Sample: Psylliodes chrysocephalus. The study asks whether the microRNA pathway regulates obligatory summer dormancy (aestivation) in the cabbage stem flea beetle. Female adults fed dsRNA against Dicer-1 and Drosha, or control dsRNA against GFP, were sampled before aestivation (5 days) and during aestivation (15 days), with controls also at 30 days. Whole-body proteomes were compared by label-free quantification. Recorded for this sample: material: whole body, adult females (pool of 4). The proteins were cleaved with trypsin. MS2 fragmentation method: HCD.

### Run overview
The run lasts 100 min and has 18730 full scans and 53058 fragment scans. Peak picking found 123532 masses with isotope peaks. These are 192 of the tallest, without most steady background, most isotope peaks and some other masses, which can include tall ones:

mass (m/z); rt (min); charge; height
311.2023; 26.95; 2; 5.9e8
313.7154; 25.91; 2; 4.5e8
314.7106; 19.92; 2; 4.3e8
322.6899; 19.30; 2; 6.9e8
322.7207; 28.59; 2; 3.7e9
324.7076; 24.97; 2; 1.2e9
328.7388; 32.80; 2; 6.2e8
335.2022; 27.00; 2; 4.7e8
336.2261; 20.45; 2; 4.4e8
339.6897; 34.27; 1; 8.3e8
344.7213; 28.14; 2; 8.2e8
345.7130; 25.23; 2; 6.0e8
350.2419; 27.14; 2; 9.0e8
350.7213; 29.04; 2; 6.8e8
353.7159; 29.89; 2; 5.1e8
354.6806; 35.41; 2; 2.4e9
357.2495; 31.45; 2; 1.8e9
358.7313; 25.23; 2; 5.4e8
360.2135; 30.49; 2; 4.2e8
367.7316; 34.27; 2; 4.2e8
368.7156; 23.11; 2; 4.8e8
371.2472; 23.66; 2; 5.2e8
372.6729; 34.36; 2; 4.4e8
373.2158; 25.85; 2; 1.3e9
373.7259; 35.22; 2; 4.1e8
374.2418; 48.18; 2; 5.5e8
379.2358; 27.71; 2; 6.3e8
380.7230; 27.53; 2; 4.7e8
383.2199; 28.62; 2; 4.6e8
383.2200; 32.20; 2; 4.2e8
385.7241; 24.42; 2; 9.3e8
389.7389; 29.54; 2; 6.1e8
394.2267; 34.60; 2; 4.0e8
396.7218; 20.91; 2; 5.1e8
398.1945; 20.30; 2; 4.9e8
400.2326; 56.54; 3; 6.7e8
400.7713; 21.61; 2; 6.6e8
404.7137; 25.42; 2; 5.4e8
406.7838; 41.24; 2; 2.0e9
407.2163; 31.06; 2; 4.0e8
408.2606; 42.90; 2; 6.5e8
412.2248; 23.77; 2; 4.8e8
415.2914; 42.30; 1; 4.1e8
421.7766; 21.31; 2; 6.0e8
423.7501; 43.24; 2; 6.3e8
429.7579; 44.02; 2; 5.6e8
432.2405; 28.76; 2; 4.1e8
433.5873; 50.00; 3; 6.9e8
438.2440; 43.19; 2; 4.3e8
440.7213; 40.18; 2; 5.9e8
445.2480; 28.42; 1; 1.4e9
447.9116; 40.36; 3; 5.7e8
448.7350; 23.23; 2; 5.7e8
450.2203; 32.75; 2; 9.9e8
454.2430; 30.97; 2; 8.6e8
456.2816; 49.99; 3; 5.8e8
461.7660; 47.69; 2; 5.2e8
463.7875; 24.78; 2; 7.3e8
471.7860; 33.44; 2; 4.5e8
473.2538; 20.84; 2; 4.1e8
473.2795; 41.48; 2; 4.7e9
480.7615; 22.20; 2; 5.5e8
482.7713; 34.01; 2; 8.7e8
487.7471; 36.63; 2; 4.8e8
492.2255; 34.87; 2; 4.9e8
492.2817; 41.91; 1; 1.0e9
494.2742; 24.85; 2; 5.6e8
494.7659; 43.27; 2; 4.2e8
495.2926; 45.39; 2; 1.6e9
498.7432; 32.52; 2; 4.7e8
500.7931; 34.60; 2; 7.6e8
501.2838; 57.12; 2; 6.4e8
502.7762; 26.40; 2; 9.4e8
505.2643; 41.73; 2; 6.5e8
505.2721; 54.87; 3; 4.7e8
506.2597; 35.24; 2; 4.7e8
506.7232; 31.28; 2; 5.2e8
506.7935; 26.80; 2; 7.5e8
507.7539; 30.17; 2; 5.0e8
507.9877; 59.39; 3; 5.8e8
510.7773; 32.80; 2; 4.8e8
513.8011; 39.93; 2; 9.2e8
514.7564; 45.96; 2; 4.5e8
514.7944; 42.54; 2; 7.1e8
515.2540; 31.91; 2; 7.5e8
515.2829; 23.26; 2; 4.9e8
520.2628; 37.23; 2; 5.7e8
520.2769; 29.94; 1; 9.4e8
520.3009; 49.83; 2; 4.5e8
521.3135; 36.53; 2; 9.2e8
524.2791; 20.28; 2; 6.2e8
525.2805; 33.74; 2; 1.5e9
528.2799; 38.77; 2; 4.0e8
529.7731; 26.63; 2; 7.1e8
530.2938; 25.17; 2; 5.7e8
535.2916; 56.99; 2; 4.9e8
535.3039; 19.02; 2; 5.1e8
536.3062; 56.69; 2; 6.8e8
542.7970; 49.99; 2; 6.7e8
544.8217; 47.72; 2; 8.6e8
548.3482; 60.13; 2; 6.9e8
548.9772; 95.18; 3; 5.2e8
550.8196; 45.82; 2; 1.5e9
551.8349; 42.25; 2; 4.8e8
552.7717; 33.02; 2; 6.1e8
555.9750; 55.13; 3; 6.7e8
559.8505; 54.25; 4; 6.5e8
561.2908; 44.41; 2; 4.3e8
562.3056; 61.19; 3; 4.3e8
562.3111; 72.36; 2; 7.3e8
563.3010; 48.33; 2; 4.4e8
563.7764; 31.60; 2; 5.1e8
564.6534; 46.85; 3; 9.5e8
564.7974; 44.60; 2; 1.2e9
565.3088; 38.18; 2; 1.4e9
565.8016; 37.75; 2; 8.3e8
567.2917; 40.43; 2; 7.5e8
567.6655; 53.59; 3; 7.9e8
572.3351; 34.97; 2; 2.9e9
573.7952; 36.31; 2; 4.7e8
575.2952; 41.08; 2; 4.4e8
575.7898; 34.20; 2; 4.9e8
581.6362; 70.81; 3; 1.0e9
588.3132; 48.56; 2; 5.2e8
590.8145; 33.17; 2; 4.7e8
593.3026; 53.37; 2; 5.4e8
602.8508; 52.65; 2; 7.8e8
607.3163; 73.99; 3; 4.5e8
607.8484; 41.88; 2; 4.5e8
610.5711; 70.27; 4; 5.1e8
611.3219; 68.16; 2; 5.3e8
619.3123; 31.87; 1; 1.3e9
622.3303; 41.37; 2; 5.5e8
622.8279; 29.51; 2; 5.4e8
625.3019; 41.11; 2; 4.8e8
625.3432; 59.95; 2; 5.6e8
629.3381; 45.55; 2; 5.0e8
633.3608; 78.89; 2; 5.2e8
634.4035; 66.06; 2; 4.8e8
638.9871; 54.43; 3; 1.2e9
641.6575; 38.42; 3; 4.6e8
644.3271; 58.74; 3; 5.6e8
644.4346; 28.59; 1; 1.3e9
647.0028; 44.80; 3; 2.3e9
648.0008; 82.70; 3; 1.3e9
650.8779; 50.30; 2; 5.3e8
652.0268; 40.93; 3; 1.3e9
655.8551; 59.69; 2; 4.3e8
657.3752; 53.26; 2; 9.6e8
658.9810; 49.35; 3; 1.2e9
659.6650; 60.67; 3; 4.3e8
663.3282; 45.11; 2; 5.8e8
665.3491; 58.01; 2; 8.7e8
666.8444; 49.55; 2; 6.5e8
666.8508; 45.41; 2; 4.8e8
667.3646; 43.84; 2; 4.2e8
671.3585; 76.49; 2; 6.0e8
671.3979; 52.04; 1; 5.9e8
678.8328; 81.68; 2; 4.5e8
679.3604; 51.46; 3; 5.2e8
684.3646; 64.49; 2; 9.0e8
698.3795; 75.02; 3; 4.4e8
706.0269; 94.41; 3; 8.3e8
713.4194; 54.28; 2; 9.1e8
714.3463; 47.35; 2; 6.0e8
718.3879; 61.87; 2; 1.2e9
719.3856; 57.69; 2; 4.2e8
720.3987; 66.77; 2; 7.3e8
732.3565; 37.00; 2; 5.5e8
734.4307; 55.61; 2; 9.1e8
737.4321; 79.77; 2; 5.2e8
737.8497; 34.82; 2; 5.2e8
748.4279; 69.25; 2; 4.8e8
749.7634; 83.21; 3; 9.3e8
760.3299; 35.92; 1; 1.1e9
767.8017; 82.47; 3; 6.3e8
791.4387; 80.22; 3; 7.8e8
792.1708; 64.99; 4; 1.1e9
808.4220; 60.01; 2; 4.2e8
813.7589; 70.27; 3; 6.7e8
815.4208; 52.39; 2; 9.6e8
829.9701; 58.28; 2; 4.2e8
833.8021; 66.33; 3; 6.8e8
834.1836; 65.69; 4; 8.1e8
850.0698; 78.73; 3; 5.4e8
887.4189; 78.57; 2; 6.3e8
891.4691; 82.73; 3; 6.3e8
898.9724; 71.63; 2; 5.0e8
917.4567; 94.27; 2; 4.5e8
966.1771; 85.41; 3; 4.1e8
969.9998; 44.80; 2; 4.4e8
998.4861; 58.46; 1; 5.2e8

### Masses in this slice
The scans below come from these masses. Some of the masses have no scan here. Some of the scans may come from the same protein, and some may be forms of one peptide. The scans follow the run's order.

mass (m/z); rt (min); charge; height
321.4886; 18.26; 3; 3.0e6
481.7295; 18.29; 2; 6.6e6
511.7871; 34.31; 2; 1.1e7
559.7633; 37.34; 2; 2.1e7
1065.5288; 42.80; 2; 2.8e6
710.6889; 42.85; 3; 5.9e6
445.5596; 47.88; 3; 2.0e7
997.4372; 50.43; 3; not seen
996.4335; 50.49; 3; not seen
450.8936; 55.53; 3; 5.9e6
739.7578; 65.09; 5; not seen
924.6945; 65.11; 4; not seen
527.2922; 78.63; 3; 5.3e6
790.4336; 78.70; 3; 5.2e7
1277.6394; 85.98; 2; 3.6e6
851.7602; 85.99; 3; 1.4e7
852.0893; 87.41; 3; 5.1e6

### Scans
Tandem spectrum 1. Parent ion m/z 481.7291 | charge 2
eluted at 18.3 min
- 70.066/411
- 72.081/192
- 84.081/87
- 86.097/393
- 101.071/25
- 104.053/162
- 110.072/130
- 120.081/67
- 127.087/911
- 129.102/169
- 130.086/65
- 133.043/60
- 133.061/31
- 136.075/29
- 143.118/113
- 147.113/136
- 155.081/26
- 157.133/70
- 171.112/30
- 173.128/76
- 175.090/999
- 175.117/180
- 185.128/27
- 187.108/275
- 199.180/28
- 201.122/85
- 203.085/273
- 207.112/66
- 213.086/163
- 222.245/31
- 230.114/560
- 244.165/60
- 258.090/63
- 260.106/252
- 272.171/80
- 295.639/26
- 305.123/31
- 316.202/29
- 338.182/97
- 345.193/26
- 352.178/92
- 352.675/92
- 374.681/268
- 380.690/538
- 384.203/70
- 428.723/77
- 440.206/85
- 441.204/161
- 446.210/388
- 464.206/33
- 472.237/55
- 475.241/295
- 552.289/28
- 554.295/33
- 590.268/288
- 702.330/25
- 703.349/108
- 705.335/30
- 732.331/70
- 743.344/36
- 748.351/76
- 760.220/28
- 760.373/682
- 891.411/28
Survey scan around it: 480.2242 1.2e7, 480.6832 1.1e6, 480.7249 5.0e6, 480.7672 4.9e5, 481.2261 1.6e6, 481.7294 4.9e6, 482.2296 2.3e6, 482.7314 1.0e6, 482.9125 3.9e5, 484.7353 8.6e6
Peaks accounted for: y1 +R at 175.117; y2 +Y at 338.182; y3 +H at 475.241; y4 +D at 590.268; y4 2+ at 295.639; y5 +L at 703.349; y5 2+ at 352.178; y6 +G at 760.373; y6 2+ at 380.690; y7 +M at 891.411; y7 2+ at 446.210; b2 +AM at 203.085; b3 +G at 260.106; y6-NH3 at 743.344; a2 at 175.090; int(GL-CO) at 143.118; int(GL) at 171.112; immonium L/I at 86.097; immonium M at 104.053; immonium H at 110.072; immonium Y at 136.075
Rank 1: AMGLDHYR
Match confidence: 99%
From: beta-glucosidase (PSYICH_LOCUS654, A0A9P0CDX3)

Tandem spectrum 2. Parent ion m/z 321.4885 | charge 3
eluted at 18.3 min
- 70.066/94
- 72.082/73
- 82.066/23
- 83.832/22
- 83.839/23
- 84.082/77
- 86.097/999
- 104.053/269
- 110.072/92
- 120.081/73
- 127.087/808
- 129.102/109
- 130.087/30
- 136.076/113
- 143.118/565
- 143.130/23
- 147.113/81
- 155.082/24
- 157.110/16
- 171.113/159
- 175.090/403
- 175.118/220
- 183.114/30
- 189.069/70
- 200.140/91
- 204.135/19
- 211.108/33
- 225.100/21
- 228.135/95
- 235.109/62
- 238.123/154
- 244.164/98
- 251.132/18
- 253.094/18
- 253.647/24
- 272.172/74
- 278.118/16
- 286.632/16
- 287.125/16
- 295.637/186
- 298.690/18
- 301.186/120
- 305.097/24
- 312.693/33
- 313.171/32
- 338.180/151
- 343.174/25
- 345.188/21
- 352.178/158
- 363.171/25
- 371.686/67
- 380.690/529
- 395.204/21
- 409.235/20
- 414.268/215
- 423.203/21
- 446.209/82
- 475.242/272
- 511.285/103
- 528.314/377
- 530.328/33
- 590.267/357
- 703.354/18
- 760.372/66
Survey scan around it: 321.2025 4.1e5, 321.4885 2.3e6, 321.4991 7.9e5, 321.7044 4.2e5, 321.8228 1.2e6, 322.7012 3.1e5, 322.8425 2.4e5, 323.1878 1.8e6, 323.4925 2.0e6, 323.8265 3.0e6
Same neutral mass as scan 1, in a different charge state and at about the same time. The peaks in common include that scan's y3, y4, y4 2+, y5, y5 2+, y6, y6 2+ and y7 2+.
Peaks accounted for: y1 +R at 175.118; y2 +Y at 338.180; y3 +H at 475.242; y3 2+ at 238.123; y4 +D at 590.267; y4 2+ at 295.637; y5 +L at 703.354; y5 2+ at 352.178; y6 +G at 760.372; y6 2+ at 380.690; y7 2+ +M at 446.209; y1-H2O at 157.110; y4-H2O 2+ at 286.632; y4-NH3 2+ at 287.125; y5-H2O 2+ at 343.174; y6-H2O 2+ at 371.686; a2 at 175.090; int(GL-CO) at 143.118; int(GL) at 171.113; int(MG) at 189.069; int(DH-CO) at 225.100; int(DH) at 253.094; immonium L/I at 86.097; immonium M at 104.053; immonium H at 110.072; immonium Y at 136.076
Rank 1: AMGLDHYR
Match confidence: 99%
From: beta-glucosidase (PSYICH_LOCUS654, A0A9P0CDX3)

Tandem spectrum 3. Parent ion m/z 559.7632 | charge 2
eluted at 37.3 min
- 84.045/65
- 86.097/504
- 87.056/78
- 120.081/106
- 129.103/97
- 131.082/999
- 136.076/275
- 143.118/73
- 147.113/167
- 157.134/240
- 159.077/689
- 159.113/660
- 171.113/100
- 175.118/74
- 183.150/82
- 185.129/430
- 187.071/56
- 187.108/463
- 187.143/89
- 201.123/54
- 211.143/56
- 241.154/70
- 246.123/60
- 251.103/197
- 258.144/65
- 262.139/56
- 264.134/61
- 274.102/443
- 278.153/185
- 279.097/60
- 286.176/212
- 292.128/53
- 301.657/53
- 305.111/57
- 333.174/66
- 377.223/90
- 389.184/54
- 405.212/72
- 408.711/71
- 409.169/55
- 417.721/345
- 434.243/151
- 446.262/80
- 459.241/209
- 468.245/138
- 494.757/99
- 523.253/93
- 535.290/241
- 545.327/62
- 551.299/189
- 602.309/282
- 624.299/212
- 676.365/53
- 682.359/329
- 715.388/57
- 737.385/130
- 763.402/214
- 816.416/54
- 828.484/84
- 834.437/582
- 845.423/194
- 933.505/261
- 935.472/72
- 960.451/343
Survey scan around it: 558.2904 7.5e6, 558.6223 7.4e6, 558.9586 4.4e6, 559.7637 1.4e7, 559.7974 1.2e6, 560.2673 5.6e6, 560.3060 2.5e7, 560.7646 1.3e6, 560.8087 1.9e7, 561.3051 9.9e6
Peaks accounted for: y1 +K at 147.113; y2 +M at 278.153; y3 +V at 377.223; y4 +G at 434.243; y5 +T at 535.290; y6 +F at 682.359; y7 +Y at 845.423; y8 +D at 960.451; b2 +SA at 159.077; b3 +D at 274.102; y1-H2O at 129.103; y6-NH3 2+ at 333.174; a2 at 131.082; int(TGV) at 258.144; int(TGVM) at 389.184; int(FTGV) at 405.212; immonium F at 120.081; immonium Y at 136.076
Rank 1: SADYFTGVMK
Match confidence: 99%
From: beta-glucosidase (PSYICH_LOCUS654, A0A9P0CDX3)
Probable co-eluting peptide: LATPLTFNDK, charge 2, m/z 560.31; its peaks: b2 at 185.129; y2 at 262.139; b3 at 286.176; y4 at 523.253; y5 at 624.299; y6 at 737.385; y7 at 834.437

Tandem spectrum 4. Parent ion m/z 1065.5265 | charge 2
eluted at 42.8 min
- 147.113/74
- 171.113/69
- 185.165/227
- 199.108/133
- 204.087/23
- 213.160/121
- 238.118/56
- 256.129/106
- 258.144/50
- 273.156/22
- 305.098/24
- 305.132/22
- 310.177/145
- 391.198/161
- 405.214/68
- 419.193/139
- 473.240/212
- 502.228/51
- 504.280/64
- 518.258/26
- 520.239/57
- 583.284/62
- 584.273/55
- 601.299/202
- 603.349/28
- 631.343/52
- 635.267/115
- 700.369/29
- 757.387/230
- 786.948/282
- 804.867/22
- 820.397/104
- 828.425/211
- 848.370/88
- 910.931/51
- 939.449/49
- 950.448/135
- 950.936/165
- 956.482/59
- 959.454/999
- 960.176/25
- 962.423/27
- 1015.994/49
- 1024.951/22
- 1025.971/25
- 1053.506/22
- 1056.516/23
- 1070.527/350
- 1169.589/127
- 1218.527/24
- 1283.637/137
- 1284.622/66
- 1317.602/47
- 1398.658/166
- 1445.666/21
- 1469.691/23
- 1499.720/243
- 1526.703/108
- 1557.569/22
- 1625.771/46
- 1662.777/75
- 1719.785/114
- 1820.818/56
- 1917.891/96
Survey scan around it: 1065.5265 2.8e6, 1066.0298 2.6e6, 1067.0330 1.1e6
Peaks accounted for: y1 +K at 147.113; y2 +Y at 310.177; y3 +Y at 473.240; y4 +Q at 601.299; y5 +V at 700.369; y6 +G at 757.387; y7 +A at 828.425; y8 +Q at 956.482; y9 +N at 1070.527; y10 +V at 1169.589; y11 +N at 1283.637; y12 +D at 1398.658; y13 +T at 1499.720; y14 +Y at 1662.777; y15 +G at 1719.785; y16 2+ +T at 910.931; y17 +P at 1917.891; y17 2+ at 959.454; y18 2+ +L at 1015.994; b2 +VL at 213.160; b6 at 631.343; y4-H2O at 583.284; y4-NH3 at 584.273; y8-NH3 at 939.449; y9-NH3 at 1053.506; y17-H2O 2+ at 950.448; y17-NH3 2+ at 950.936; b12-H2O at 1284.622; a2 at 185.165; a6 at 603.349; precursor-H2O 2+ at 1056.516; int(PT-CO) at 171.113; int(PT) at 199.108; int(PTG-H2O) at 238.118; int(PTG) at 256.129; int(VQY) at 391.198; int(PTGY) at 419.193; int(PTGYT) at 520.239; int(PTGYTD) at 635.267
Rank 1: VLPTGYTDNVNQAGVQYYK
Match confidence: 99%
From: beta-glucosidase (PSYICH_LOCUS654, A0A9P0CDX3)

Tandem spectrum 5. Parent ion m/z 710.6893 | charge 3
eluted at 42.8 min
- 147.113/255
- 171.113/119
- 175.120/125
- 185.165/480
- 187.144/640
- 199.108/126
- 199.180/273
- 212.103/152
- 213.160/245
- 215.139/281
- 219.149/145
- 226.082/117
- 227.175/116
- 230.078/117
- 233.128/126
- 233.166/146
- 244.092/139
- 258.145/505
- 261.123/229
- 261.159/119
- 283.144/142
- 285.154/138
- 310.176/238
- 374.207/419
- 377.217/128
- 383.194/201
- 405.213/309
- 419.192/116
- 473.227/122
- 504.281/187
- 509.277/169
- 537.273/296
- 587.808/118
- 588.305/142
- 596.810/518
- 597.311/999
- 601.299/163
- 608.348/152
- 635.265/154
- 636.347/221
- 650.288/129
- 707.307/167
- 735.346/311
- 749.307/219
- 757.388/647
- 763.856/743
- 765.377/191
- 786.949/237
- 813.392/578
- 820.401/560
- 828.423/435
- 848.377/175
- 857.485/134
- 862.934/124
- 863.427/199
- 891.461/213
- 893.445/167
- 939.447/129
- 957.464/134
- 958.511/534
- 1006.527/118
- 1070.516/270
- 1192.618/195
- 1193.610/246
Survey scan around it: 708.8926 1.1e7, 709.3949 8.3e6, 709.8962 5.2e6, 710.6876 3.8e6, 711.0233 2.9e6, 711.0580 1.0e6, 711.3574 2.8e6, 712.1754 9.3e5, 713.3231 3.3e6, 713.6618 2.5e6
The same neutral mass as scan 4, at another charge and at about the same time. The peaks in common include scan 4's b2, y1, y2, y4, y6, y7 and y9.
Peaks accounted for: y1 +K at 147.113; y2 +Y at 310.176; y4 +QY at 601.299; y6 +GV at 757.388; y7 +A at 828.423; y9 +NQ at 1070.516; b2 +VL at 213.160; a2 at 185.165
Rank 1: VLPTGYTDNVNQAGVQYYK
Match confidence: 90%
From: beta-glucosidase (PSYICH_LOCUS654, A0A9P0CDX3)
Probable co-eluting peptide: SGLFVVGPESAGAHPGPVC[Carbamidomethyl]YK, charge 3, m/z 710.35; its peaks: b3 at 258.145; b4 at 405.213; b5 at 504.281; y7 at 820.401; y8 at 957.464

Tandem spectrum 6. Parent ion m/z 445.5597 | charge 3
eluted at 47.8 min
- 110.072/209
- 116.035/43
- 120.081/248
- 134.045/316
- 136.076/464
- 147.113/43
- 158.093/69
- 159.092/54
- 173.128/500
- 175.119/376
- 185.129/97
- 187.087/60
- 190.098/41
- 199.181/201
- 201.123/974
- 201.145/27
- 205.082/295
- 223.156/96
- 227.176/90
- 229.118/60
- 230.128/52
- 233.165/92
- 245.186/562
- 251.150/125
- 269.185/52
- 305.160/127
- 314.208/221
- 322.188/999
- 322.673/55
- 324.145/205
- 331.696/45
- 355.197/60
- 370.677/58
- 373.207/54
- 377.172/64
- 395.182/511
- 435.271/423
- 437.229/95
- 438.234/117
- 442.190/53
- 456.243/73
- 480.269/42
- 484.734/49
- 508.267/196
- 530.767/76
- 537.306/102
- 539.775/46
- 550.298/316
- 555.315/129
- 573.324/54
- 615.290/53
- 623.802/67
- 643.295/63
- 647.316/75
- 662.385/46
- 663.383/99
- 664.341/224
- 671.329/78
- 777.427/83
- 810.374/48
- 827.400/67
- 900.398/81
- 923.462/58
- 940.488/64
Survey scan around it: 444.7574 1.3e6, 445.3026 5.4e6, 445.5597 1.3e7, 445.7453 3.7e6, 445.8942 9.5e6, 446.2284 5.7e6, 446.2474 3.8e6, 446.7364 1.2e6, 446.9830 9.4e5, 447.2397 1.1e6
Peaks accounted for: y1 +R at 175.119; y2 +F at 322.188; y3 +L at 435.271; y4 +D at 550.298; y5 +N at 664.341; y6 +Y at 827.400; y7 +I at 940.488; b3 +AWH at 395.182; b4 +I at 508.267; b5 +Y at 671.329; b7 +ND at 900.398; y1-NH3 at 158.093; y2-NH3 at 305.160; y5-NH3 at 647.316; y6-NH3 at 810.374; y7-NH3 at 923.462; y8-NH3 2+ at 530.767; y9-NH3 2+ at 623.802; b3-H2O at 377.172; b7-NH3 2+ at 442.190; a2 at 230.128; a4 at 480.269; int(DL-CO) at 201.123; int(HI-CO) at 223.156; int(DL) at 229.118; int(HI) at 251.150; int(WH) at 324.145; int(WHI) at 437.229; immonium H at 110.072; immonium F at 120.081; immonium Y at 136.076; immonium W at 159.092
Rank 1: AWHIYNDLFR
Match confidence: 99%
From: beta-glucosidase (PSYICH_LOCUS654, A0A9P0CDX3)

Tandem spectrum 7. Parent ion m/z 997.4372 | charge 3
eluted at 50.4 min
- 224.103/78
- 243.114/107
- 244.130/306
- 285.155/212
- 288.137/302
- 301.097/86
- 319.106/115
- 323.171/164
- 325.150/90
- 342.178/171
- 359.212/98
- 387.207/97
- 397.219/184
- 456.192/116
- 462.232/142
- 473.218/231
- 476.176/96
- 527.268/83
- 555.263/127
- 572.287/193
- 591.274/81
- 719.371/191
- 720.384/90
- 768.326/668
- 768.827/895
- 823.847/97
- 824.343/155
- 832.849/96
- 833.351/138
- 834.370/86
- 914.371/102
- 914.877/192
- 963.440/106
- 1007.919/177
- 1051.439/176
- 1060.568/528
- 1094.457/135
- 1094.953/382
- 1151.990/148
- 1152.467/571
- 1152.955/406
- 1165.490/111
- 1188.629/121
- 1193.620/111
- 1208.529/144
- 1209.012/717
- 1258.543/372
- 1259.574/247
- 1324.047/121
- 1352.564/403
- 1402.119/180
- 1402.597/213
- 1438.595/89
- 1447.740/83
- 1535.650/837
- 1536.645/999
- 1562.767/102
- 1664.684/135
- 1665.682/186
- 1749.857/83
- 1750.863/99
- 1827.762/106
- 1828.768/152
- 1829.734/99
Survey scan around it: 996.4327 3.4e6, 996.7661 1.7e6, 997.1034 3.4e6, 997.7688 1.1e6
Peaks accounted for: y4 at 462.232; y5 +E at 591.274; y6 +K at 719.371; y8 +ED at 963.440; y10 +SD at 1165.490; y13 +GSE at 1438.595; y14 +P at 1535.650; y14 2+ at 768.326; y15 +E at 1664.684; y15 2+ at 832.849; y16 +Y at 1827.762; y16 2+ at 914.371; y19 2+ +SSW at 1094.457; b3 +GQV at 285.155; b4 +G at 342.178; b5 +M at 473.218; b6 +V at 572.287; y15-H2O 2+ at 823.847; y15-NH3 2+ at 824.343; b4-NH3 at 325.150; b5-NH3 at 456.192; b6-NH3 at 555.263; int(VGM) at 288.137; int(VGMV) at 387.207; int(DSSW) at 476.176; y14 2+ iso1 at 768.827; y15 2+ iso1 at 833.351; y16 2+ iso1 at 914.877; y19 2+ iso1 at 1094.953; y14 iso1 at 1536.645; y15 iso1 at 1665.682; y16 iso1 at 1828.768
Rank 1: GQVGMVIDSSWYEPGSESDEDKESAER picked at isotope +3
Match confidence: 99%
From: beta-glucosidase (PSYICH_LOCUS654, A0A9P0CDX3)

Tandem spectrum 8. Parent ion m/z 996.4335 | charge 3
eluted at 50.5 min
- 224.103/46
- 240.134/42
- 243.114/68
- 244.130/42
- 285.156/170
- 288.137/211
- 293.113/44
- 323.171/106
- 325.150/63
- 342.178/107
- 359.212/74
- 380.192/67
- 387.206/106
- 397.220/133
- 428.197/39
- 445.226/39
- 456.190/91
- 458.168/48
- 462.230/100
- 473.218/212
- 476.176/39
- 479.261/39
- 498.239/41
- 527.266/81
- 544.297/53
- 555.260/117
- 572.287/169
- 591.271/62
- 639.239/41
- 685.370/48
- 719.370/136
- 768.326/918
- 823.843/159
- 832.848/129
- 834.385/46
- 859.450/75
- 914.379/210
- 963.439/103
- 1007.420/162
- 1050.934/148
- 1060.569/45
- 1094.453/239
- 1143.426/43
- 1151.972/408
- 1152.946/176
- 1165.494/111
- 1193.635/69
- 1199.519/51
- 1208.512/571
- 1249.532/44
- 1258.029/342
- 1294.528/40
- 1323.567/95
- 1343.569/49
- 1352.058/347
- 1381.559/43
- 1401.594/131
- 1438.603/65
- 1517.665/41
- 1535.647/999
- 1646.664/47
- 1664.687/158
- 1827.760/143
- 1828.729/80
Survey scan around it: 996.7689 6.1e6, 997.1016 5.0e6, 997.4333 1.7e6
Peaks accounted for: y4 at 462.230; y5 +E at 591.271; y6 +K at 719.370; y7 +D at 834.385; y8 +E at 963.439; y10 +SD at 1165.494; y11 +E at 1294.528; y12 +S at 1381.559; y13 +G at 1438.603; y14 +P at 1535.647; y14 2+ at 768.326; y15 +E at 1664.687; y15 2+ at 832.848; y16 +Y at 1827.760; y16 2+ at 914.379; y17 2+ +W at 1007.420; y18 2+ +S at 1050.934; y19 2+ +S at 1094.453; y20 2+ +D at 1151.972; y21 2+ +I at 1208.512; y22 2+ +V at 1258.029; y23 2+ +M at 1323.567; y24 2+ +G at 1352.058; y25 2+ +V at 1401.594; b3 +GQV at 285.156; b4 +G at 342.178; b5 +M at 473.218; b6 +V at 572.287; b7 +I at 685.370; y15-H2O at 1646.664; y15-H2O 2+ at 823.843; y22-NH3 2+ at 1249.532; y24-NH3 2+ at 1343.569; b4-NH3 at 325.150; b5-NH3 at 456.190; b6-NH3 at 555.260; a5 at 445.226; int(DK) at 244.130; int(VGM) at 288.137; int(YE) at 293.113; int(VGMV) at 387.206; int(DSSW) at 476.176
Rank 1: GQVGMVIDSSWYEPGSESDEDKESAER
Match confidence: 99%
From: beta-glucosidase (PSYICH_LOCUS654, A0A9P0CDX3)

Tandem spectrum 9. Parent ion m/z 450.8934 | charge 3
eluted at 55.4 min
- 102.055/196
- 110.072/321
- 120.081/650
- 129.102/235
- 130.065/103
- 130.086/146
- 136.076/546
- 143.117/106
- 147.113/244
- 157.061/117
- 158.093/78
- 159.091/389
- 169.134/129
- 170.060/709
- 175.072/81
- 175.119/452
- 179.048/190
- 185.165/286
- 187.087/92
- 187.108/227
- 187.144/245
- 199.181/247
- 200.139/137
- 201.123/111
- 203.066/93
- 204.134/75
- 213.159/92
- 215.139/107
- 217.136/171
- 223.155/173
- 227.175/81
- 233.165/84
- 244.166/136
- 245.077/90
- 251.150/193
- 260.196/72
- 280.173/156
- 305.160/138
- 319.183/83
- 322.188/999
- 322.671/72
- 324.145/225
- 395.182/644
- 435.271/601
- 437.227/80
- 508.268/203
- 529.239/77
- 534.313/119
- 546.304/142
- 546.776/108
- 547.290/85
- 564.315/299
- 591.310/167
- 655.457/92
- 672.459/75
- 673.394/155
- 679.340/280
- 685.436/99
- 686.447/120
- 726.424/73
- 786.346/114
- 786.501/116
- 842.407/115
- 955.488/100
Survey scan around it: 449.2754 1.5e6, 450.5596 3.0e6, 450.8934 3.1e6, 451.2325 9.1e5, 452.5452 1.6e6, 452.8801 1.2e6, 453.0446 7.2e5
Peaks accounted for: y1 +R at 175.119; y2 +F at 322.188; y3 +L at 435.271; y4 +E at 564.315; y5 +D at 679.340; y6 +Y at 842.407; y7 +I at 955.488; y8 2+ +H at 546.776; b3 +AWH at 395.182; b4 +I at 508.268; y1-NH3 at 158.093; y2-NH3 at 305.160; y4-H2O at 546.304; y4-NH3 at 547.290; int(HI-CO) at 223.155; int(DE) at 245.077; int(HI) at 251.150; int(WH) at 324.145; int(WHI) at 437.227; int(HIYD) at 529.239; immonium E at 102.055; immonium H at 110.072; immonium F at 120.081; immonium Y at 136.076; immonium W at 159.091
Rank 1: AWHIYDELFR picked at isotope +1
Match confidence: 99%
From: a variant or close relative of beta-glucosidase (PSYICH_LOCUS654, A0A9P0CDX3)

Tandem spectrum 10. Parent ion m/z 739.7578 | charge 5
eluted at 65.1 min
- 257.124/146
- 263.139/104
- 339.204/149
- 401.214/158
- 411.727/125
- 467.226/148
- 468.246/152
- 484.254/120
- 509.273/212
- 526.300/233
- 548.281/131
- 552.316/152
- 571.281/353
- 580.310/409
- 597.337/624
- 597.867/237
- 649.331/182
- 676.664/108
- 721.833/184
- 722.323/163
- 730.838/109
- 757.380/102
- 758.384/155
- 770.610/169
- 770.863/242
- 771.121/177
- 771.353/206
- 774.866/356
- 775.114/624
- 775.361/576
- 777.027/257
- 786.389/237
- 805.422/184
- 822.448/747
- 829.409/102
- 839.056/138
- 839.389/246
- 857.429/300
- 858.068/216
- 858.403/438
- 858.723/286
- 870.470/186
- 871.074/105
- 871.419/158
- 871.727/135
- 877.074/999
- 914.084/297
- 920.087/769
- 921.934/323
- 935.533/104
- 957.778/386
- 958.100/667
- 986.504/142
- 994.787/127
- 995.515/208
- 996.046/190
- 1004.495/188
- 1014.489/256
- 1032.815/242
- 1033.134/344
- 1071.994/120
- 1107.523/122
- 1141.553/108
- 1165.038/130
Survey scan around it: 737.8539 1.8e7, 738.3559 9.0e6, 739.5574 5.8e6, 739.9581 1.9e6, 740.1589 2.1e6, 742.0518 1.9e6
Peaks accounted for: y3 +PER at 401.214; y4 +F at 548.281; y5 +T at 649.331; y6 +H at 786.389; y7 +A at 857.429; y8 +F at 1004.495; y9 +H at 1141.553; y9 2+ at 571.281; y11 2+ +WD at 721.833; y15 2+ at 921.934; y17 2+ +GK at 1014.489; y17 3+ at 676.664; y19 2+ +AD at 1107.523; y20 2+ +D at 1165.038; y20 3+ at 777.027; y21 3+ +W at 839.056; y22 3+ +G at 858.068; y23 3+ +G at 877.074; y24 3+ +E at 920.087; y25 3+ +I at 957.778; y27 3+ +PQ at 1032.815; b6 at 526.300; b7 +A at 597.337; b9 +PQ at 822.448; b10 +I at 935.533; b6-NH3 at 509.273; b7-NH3 at 580.310; b9-NH3 at 805.422; int(ANA) at 257.124; int(PQI) at 339.204; int(PQIE) at 468.246; y21 3+ iso1 at 839.389; y22 3+ iso1 at 858.403
Rank 1: IGVANAAPQIEGGWDADGKGETIWDHFAHTFPER picked at isotope +2
Match confidence: 99%
From: beta-glucosidase (PSYICH_LOCUS654, A0A9P0CDX3)

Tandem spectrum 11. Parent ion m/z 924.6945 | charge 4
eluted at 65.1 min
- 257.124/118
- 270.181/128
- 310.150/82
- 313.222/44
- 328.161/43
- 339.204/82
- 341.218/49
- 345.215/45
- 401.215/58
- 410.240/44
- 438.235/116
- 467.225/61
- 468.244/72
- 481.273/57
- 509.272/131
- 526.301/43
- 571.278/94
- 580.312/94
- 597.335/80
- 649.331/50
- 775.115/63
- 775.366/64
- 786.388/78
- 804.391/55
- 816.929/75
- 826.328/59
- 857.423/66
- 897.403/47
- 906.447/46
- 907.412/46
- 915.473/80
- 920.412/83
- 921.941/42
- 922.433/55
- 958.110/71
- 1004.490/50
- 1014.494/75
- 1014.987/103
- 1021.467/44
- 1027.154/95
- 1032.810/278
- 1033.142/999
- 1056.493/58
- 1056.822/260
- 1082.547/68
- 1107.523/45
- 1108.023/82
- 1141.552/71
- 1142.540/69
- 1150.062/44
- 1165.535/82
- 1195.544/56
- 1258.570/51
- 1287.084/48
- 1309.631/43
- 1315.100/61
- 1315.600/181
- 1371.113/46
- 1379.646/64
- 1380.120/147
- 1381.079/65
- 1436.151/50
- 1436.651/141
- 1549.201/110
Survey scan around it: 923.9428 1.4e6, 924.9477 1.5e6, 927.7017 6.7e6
Peaks accounted for: y3 +PER at 401.215; y5 +TF at 649.331; y6 +H at 786.388; y7 +A at 857.423; y8 +F at 1004.490; y9 +H at 1141.552; y9 2+ at 571.278; y15 2+ at 921.941; y17 2+ +GK at 1014.494; y19 2+ +AD at 1107.523; y23 2+ at 1315.100; y25 2+ +IE at 1436.151; y27 3+ +PQ at 1032.810; y28 3+ +A at 1056.493; b3 +IGV at 270.181; b4 +A at 341.218; b6 +NA at 526.301; b7 +A at 597.335; y24-NH3 2+ at 1371.113; b5-NH3 at 438.235; b6-NH3 at 509.272; b7-NH3 at 580.312; a4 at 313.222; int(ANA) at 257.124; int(AHT) at 310.150; int(ANAA) at 328.161; int(PQI) at 339.204; int(APQI) at 410.240; int(PQIE) at 468.244; y17 2+ iso1 at 1014.987; y27 3+ iso1 at 1033.142; y28 3+ iso1 at 1056.822; y19 2+ iso1 at 1108.023; y23 2+ iso1 at 1315.600; y25 2+ iso1 at 1436.651
Rank 1: IGVANAAPQIEGGWDADGKGETIWDHFAHTFPER picked at isotope +3
Match confidence: 80%
Lower-ranked matches: IGVANAAPQ[Deamidated]IEGGWDADGKGETIWDHFAHTFPER picked at isotope +2 (prob. 5%)
The 1 Da shift has two readings: isotope or deamidation.
From: beta-glucosidase (PSYICH_LOCUS654, A0A9P0CDX3)

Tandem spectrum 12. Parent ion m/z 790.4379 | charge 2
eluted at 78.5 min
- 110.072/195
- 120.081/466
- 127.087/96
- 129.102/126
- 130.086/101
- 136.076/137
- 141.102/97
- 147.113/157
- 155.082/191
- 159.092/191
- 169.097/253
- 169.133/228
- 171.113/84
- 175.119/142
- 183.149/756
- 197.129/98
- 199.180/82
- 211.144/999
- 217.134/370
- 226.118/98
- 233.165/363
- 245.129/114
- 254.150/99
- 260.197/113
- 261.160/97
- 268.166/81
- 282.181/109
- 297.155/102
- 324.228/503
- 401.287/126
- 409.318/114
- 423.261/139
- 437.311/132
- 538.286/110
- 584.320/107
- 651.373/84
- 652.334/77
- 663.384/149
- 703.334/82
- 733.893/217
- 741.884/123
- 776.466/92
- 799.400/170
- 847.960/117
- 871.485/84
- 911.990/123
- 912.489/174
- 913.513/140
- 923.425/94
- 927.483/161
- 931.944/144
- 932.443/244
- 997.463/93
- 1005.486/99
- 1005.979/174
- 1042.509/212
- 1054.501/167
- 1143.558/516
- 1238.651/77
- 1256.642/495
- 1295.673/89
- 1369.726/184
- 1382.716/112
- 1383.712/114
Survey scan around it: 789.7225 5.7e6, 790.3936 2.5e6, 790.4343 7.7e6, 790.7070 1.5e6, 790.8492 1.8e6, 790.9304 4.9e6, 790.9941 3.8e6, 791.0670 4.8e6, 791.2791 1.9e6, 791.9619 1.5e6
Peaks accounted for: y1 +K at 147.113; y2 +I at 260.197; y3 +Y at 423.261; y4 +D at 538.286; y5 +I at 651.373; y7 +FE at 927.483; y8 +D at 1042.509; y9 +T at 1143.558; y10 +L at 1256.642; y11 +I at 1369.726; y12 2+ +P at 733.893; b2 +LP at 211.144; b3 +I at 324.228; b4 +L at 437.311; y1-H2O at 129.102; y1-NH3 at 130.086; a2 at 183.149; a4 at 409.318; immonium F at 120.081; immonium Y at 136.076
Rank 1: LPILTDFEIDYIK
Match confidence: 99%
From: beta-glucosidase (PSYICH_LOCUS654, A0A9P0CDX3)

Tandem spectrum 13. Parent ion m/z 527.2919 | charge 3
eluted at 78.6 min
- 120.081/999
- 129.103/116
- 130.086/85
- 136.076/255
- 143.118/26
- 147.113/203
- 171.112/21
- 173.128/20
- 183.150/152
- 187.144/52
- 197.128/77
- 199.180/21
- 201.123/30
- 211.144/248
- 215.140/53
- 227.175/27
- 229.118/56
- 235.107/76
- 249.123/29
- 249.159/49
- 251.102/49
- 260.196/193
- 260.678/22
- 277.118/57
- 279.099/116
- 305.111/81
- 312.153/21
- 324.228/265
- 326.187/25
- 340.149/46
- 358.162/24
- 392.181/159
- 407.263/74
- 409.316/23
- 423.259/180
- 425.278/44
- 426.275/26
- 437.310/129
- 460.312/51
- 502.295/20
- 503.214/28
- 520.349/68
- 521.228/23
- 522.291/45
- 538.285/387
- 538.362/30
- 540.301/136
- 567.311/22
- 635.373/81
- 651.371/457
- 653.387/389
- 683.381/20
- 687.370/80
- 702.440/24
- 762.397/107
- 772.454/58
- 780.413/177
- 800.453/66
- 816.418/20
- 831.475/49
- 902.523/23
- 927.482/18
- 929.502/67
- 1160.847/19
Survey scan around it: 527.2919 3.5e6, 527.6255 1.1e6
The same neutral mass as scan 12, at another charge and at about the same time. The peaks in common include scan 12's b3, b4, y1, y2, y3, y4, y5 and y7.
Peaks accounted for: y1 +K at 147.113; y2 +I at 260.196; y3 +Y at 423.259; y4 +D at 538.285; y5 +I at 651.371; y5 2+ at 326.187; y6 +E at 780.413; y7 +F at 927.482; b2 +LP at 211.144; b3 +I at 324.228; b4 +L at 437.310; b5 +T at 538.362; b6 +D at 653.387; b7 +F at 800.453; b8 +E at 929.502; y1-H2O at 129.103; y1-NH3 at 130.086; y6-H2O at 762.397; b5-H2O at 520.349; b6-H2O at 635.373; a2 at 183.150; a4 at 409.316; a7 at 772.454; int(LT-CO) at 187.144; int(LT-H2O) at 197.128; int(IL-CO) at 199.180; int(ID-CO) at 201.123; int(LT) at 215.140; int(IL) at 227.175; int(ID) at 229.118; int(FE-CO) at 249.123; int(DY-CO) at 251.102; int(FE) at 277.118; int(DY) at 279.099; int(EID-H2O) at 340.149; int(EID) at 358.162; int(IDY) at 392.181; int(PILT) at 425.278; int(EIDY) at 521.228; int(PILTD) at 540.301; int(PILTDF) at 687.370; immonium F at 120.081; immonium Y at 136.076
Rank 1: LPILTDFEIDYIK
Match confidence: 98%
From: beta-glucosidase (PSYICH_LOCUS654, A0A9P0CDX3)
Probable co-eluting peptide: QPIEVLAEEISLLK, charge 3, m/z 527.98; its peaks: y4 at 460.312; b5 at 567.311; y6 at 702.440; y8 at 902.523

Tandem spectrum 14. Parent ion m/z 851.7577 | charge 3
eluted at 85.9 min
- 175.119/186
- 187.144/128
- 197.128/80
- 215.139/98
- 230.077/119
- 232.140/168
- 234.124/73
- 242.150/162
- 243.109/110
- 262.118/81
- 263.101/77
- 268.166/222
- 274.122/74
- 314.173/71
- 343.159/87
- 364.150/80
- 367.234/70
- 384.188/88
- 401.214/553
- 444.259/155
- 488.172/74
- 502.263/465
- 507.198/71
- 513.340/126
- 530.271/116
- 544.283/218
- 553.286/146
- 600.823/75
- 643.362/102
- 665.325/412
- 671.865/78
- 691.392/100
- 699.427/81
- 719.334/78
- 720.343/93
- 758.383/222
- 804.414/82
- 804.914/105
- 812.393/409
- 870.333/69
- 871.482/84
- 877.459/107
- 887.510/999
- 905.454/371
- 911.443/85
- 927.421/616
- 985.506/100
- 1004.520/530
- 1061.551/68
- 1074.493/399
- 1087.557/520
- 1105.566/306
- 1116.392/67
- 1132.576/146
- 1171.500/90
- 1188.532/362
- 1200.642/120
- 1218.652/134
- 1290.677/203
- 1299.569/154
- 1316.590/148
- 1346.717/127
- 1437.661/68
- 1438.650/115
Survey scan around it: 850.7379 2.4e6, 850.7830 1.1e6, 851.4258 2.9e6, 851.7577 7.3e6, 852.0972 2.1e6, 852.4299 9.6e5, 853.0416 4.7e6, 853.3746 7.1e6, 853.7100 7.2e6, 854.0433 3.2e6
Peaks accounted for: y5 at 513.340; y6 +W at 699.427; y8 +GD at 871.482; y9 +N at 985.506; y10 +F at 1132.576; y12 2+ +PL at 671.865
Rank 1: AMQFDIGIYGNPLFNGDWPAVVK picked at isotope +1
Match confidence: 50%
Lower-ranked matches: AMQFDIGIYGN[Deamidated]PLFNGDWPAVVK (prob. 15%)
The 1 Da shift has two readings: isotope or deamidation.
From: beta-glucosidase (PSYICH_LOCUS654, A0A9P0CDX3), if the peptide is right

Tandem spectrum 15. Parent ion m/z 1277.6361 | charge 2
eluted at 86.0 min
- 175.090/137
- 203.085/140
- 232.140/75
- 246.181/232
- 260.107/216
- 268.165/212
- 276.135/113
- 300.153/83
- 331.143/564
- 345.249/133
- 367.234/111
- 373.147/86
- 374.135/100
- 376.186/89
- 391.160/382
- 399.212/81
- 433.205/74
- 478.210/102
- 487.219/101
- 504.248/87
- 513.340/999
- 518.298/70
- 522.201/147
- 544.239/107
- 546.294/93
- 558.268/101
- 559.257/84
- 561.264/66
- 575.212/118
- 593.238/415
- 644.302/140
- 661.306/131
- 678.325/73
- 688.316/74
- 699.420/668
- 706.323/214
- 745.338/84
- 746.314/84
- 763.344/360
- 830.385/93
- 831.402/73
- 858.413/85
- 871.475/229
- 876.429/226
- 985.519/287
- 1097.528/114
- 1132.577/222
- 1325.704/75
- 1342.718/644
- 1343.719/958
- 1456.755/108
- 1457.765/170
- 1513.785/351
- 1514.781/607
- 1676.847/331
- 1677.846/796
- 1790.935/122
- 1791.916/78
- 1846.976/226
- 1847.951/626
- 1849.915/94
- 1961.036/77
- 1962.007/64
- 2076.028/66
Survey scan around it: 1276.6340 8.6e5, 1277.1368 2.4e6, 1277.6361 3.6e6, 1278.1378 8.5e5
Peaks accounted for: y2 +VK at 246.181; y3 +V at 345.249; y5 +PA at 513.340; y6 +W at 699.420; y8 +GD at 871.475; y9 +N at 985.519; y10 +F at 1132.577; y12 +PL at 1342.718; y13 +N at 1456.755; y14 +G at 1513.785; y15 +Y at 1676.847; b2 +AM at 203.085; b3 +Q at 331.143; b4 +F at 478.210; b5 +D at 593.238; b6 +I at 706.323; b7 +G at 763.344; b8 +I at 876.429; b6-H2O at 688.316; b7-H2O at 745.338; b7-NH3 at 746.314; b8-H2O at 858.413; a2 at 175.090; a6 at 678.325; int(MQ) at 260.107; int(PAV) at 268.165; int(QF) at 276.135; int(PAVV) at 367.234; int(FDI) at 376.186; int(QFD) at 391.160; int(FDIG) at 433.205; int(QFDI) at 504.248; int(MQFD) at 522.201; int(PLFNGD) at 644.302; y12 iso1 at 1343.719; y13 iso1 at 1457.765; y14 iso1 at 1514.781; y15 iso1 at 1677.846
Rank 1: AMQFDIGIYGNPLFNGDWPAVVK picked at isotope +2
Match confidence: 75%
Lower-ranked matches: AMQFDIGIYGN[Deamidated]PLFNGDWPAVVK picked at isotope +1 (prob. 25%)
The 1 Da shift has two readings: isotope or deamidation.
From: beta-glucosidase (PSYICH_LOCUS654, A0A9P0CDX3)

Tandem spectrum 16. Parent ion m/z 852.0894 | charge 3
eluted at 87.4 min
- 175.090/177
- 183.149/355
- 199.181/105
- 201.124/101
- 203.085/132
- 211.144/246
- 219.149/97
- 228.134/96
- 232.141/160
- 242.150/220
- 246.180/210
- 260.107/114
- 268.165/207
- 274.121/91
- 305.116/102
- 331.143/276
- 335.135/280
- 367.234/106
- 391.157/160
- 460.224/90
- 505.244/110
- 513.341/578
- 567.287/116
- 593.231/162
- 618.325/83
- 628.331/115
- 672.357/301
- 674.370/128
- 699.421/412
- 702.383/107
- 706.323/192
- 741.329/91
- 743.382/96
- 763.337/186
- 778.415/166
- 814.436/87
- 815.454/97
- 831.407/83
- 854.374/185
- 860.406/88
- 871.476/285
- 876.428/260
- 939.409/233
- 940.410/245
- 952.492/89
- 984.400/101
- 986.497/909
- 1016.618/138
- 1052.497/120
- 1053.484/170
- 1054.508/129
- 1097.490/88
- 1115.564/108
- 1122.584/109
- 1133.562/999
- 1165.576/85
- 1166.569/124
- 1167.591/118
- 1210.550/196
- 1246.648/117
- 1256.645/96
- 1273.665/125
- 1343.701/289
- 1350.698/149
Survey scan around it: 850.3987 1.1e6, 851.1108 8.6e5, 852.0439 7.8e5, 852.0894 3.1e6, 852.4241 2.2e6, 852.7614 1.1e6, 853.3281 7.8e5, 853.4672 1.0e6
Peaks accounted for: y2 +VK at 246.180; y5 +PAV at 513.341; y6 +W at 699.421; y7 +D at 814.436; y8 +G at 871.476; y9 +N[Deamidated] at 986.497; y10 +F at 1133.562; y10 2+ at 567.287; y11 +L at 1246.648; y12 +P at 1343.701; y12 2+ at 672.357; b2 +AM at 203.085; b3 +Q at 331.143; b5 +FD at 593.231; b6 +I at 706.323; b7 +G at 763.337; b8 +I at 876.428; b11 +YGN at 1210.550; y10-H2O at 1115.564; y21-NH3 2+ at 1167.591; a2 at 175.090; int(PL-CO) at 183.149; int(PL) at 211.144; int(MQ) at 260.107; int(PAV) at 268.165; int(YGN) at 335.135; int(PAVV) at 367.234
Rank 1: AMQFDIGIYGNPLFN[Deamidated]GDWPAVVK picked at isotope +1
Match confidence: 90%
From: beta-glucosidase (PSYICH_LOCUS654, A0A9P0CDX3)

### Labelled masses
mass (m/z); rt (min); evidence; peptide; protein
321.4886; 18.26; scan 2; AMGLDHYR; beta-glucosidase (A0A9P0CDX3)
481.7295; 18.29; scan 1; AMGLDHYR; beta-glucosidase (A0A9P0CDX3)
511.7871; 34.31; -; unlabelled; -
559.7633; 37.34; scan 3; SADYFTGVMK; beta-glucosidase (A0A9P0CDX3)
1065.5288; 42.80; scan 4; VLPTGYTDNVNQAGVQYYK; beta-glucosidase (A0A9P0CDX3)
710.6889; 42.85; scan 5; VLPTGYTDNVNQAGVQYYK; beta-glucosidase (A0A9P0CDX3)
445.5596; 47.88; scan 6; AWHIYNDLFR; beta-glucosidase (A0A9P0CDX3)
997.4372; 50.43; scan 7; GQVGMVIDSSWYEPGSESDEDKESAER picked at isotope +3; beta-glucosidase (A0A9P0CDX3)
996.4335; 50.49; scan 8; GQVGMVIDSSWYEPGSESDEDKESAER; beta-glucosidase (A0A9P0CDX3)
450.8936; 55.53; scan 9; AWHIYDELFR picked at isotope +1; a variant or close relative of beta-glucosidase (A0A9P0CDX3)
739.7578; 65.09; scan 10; IGVANAAPQIEGGWDADGKGETIWDHFAHTFPER picked at isotope +2; beta-glucosidase (A0A9P0CDX3)
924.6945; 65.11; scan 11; IGVANAAPQIEGGWDADGKGETIWDHFAHTFPER picked at isotope +3 (uncertain); beta-glucosidase (A0A9P0CDX3)
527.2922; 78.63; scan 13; LPILTDFEIDYIK; beta-glucosidase (A0A9P0CDX3)
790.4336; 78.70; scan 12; LPILTDFEIDYIK; beta-glucosidase (A0A9P0CDX3)
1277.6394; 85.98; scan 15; AMQFDIGIYGNPLFNGDWPAVVK picked at isotope +2 (uncertain); beta-glucosidase (A0A9P0CDX3)
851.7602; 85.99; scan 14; AMQFDIGIYGNPLFNGDWPAVVK picked at isotope +1 (uncertain); beta-glucosidase (A0A9P0CDX3), if the peptide is right
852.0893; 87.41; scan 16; AMQFDIGIYGNPLFN[Deamidated]GDWPAVVK picked at isotope +1; beta-glucosidase (A0A9P0CDX3)

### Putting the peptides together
- Scans 1, 2, 3, 4, 5, 6, 7, 8, 9, 10, 11, 12, 13, 15 and 16: 9 peptides of beta-glucosidase (PSYICH_LOCUS654, A0A9P0CDX3) or of its close relatives. Scan 14 may belong here too.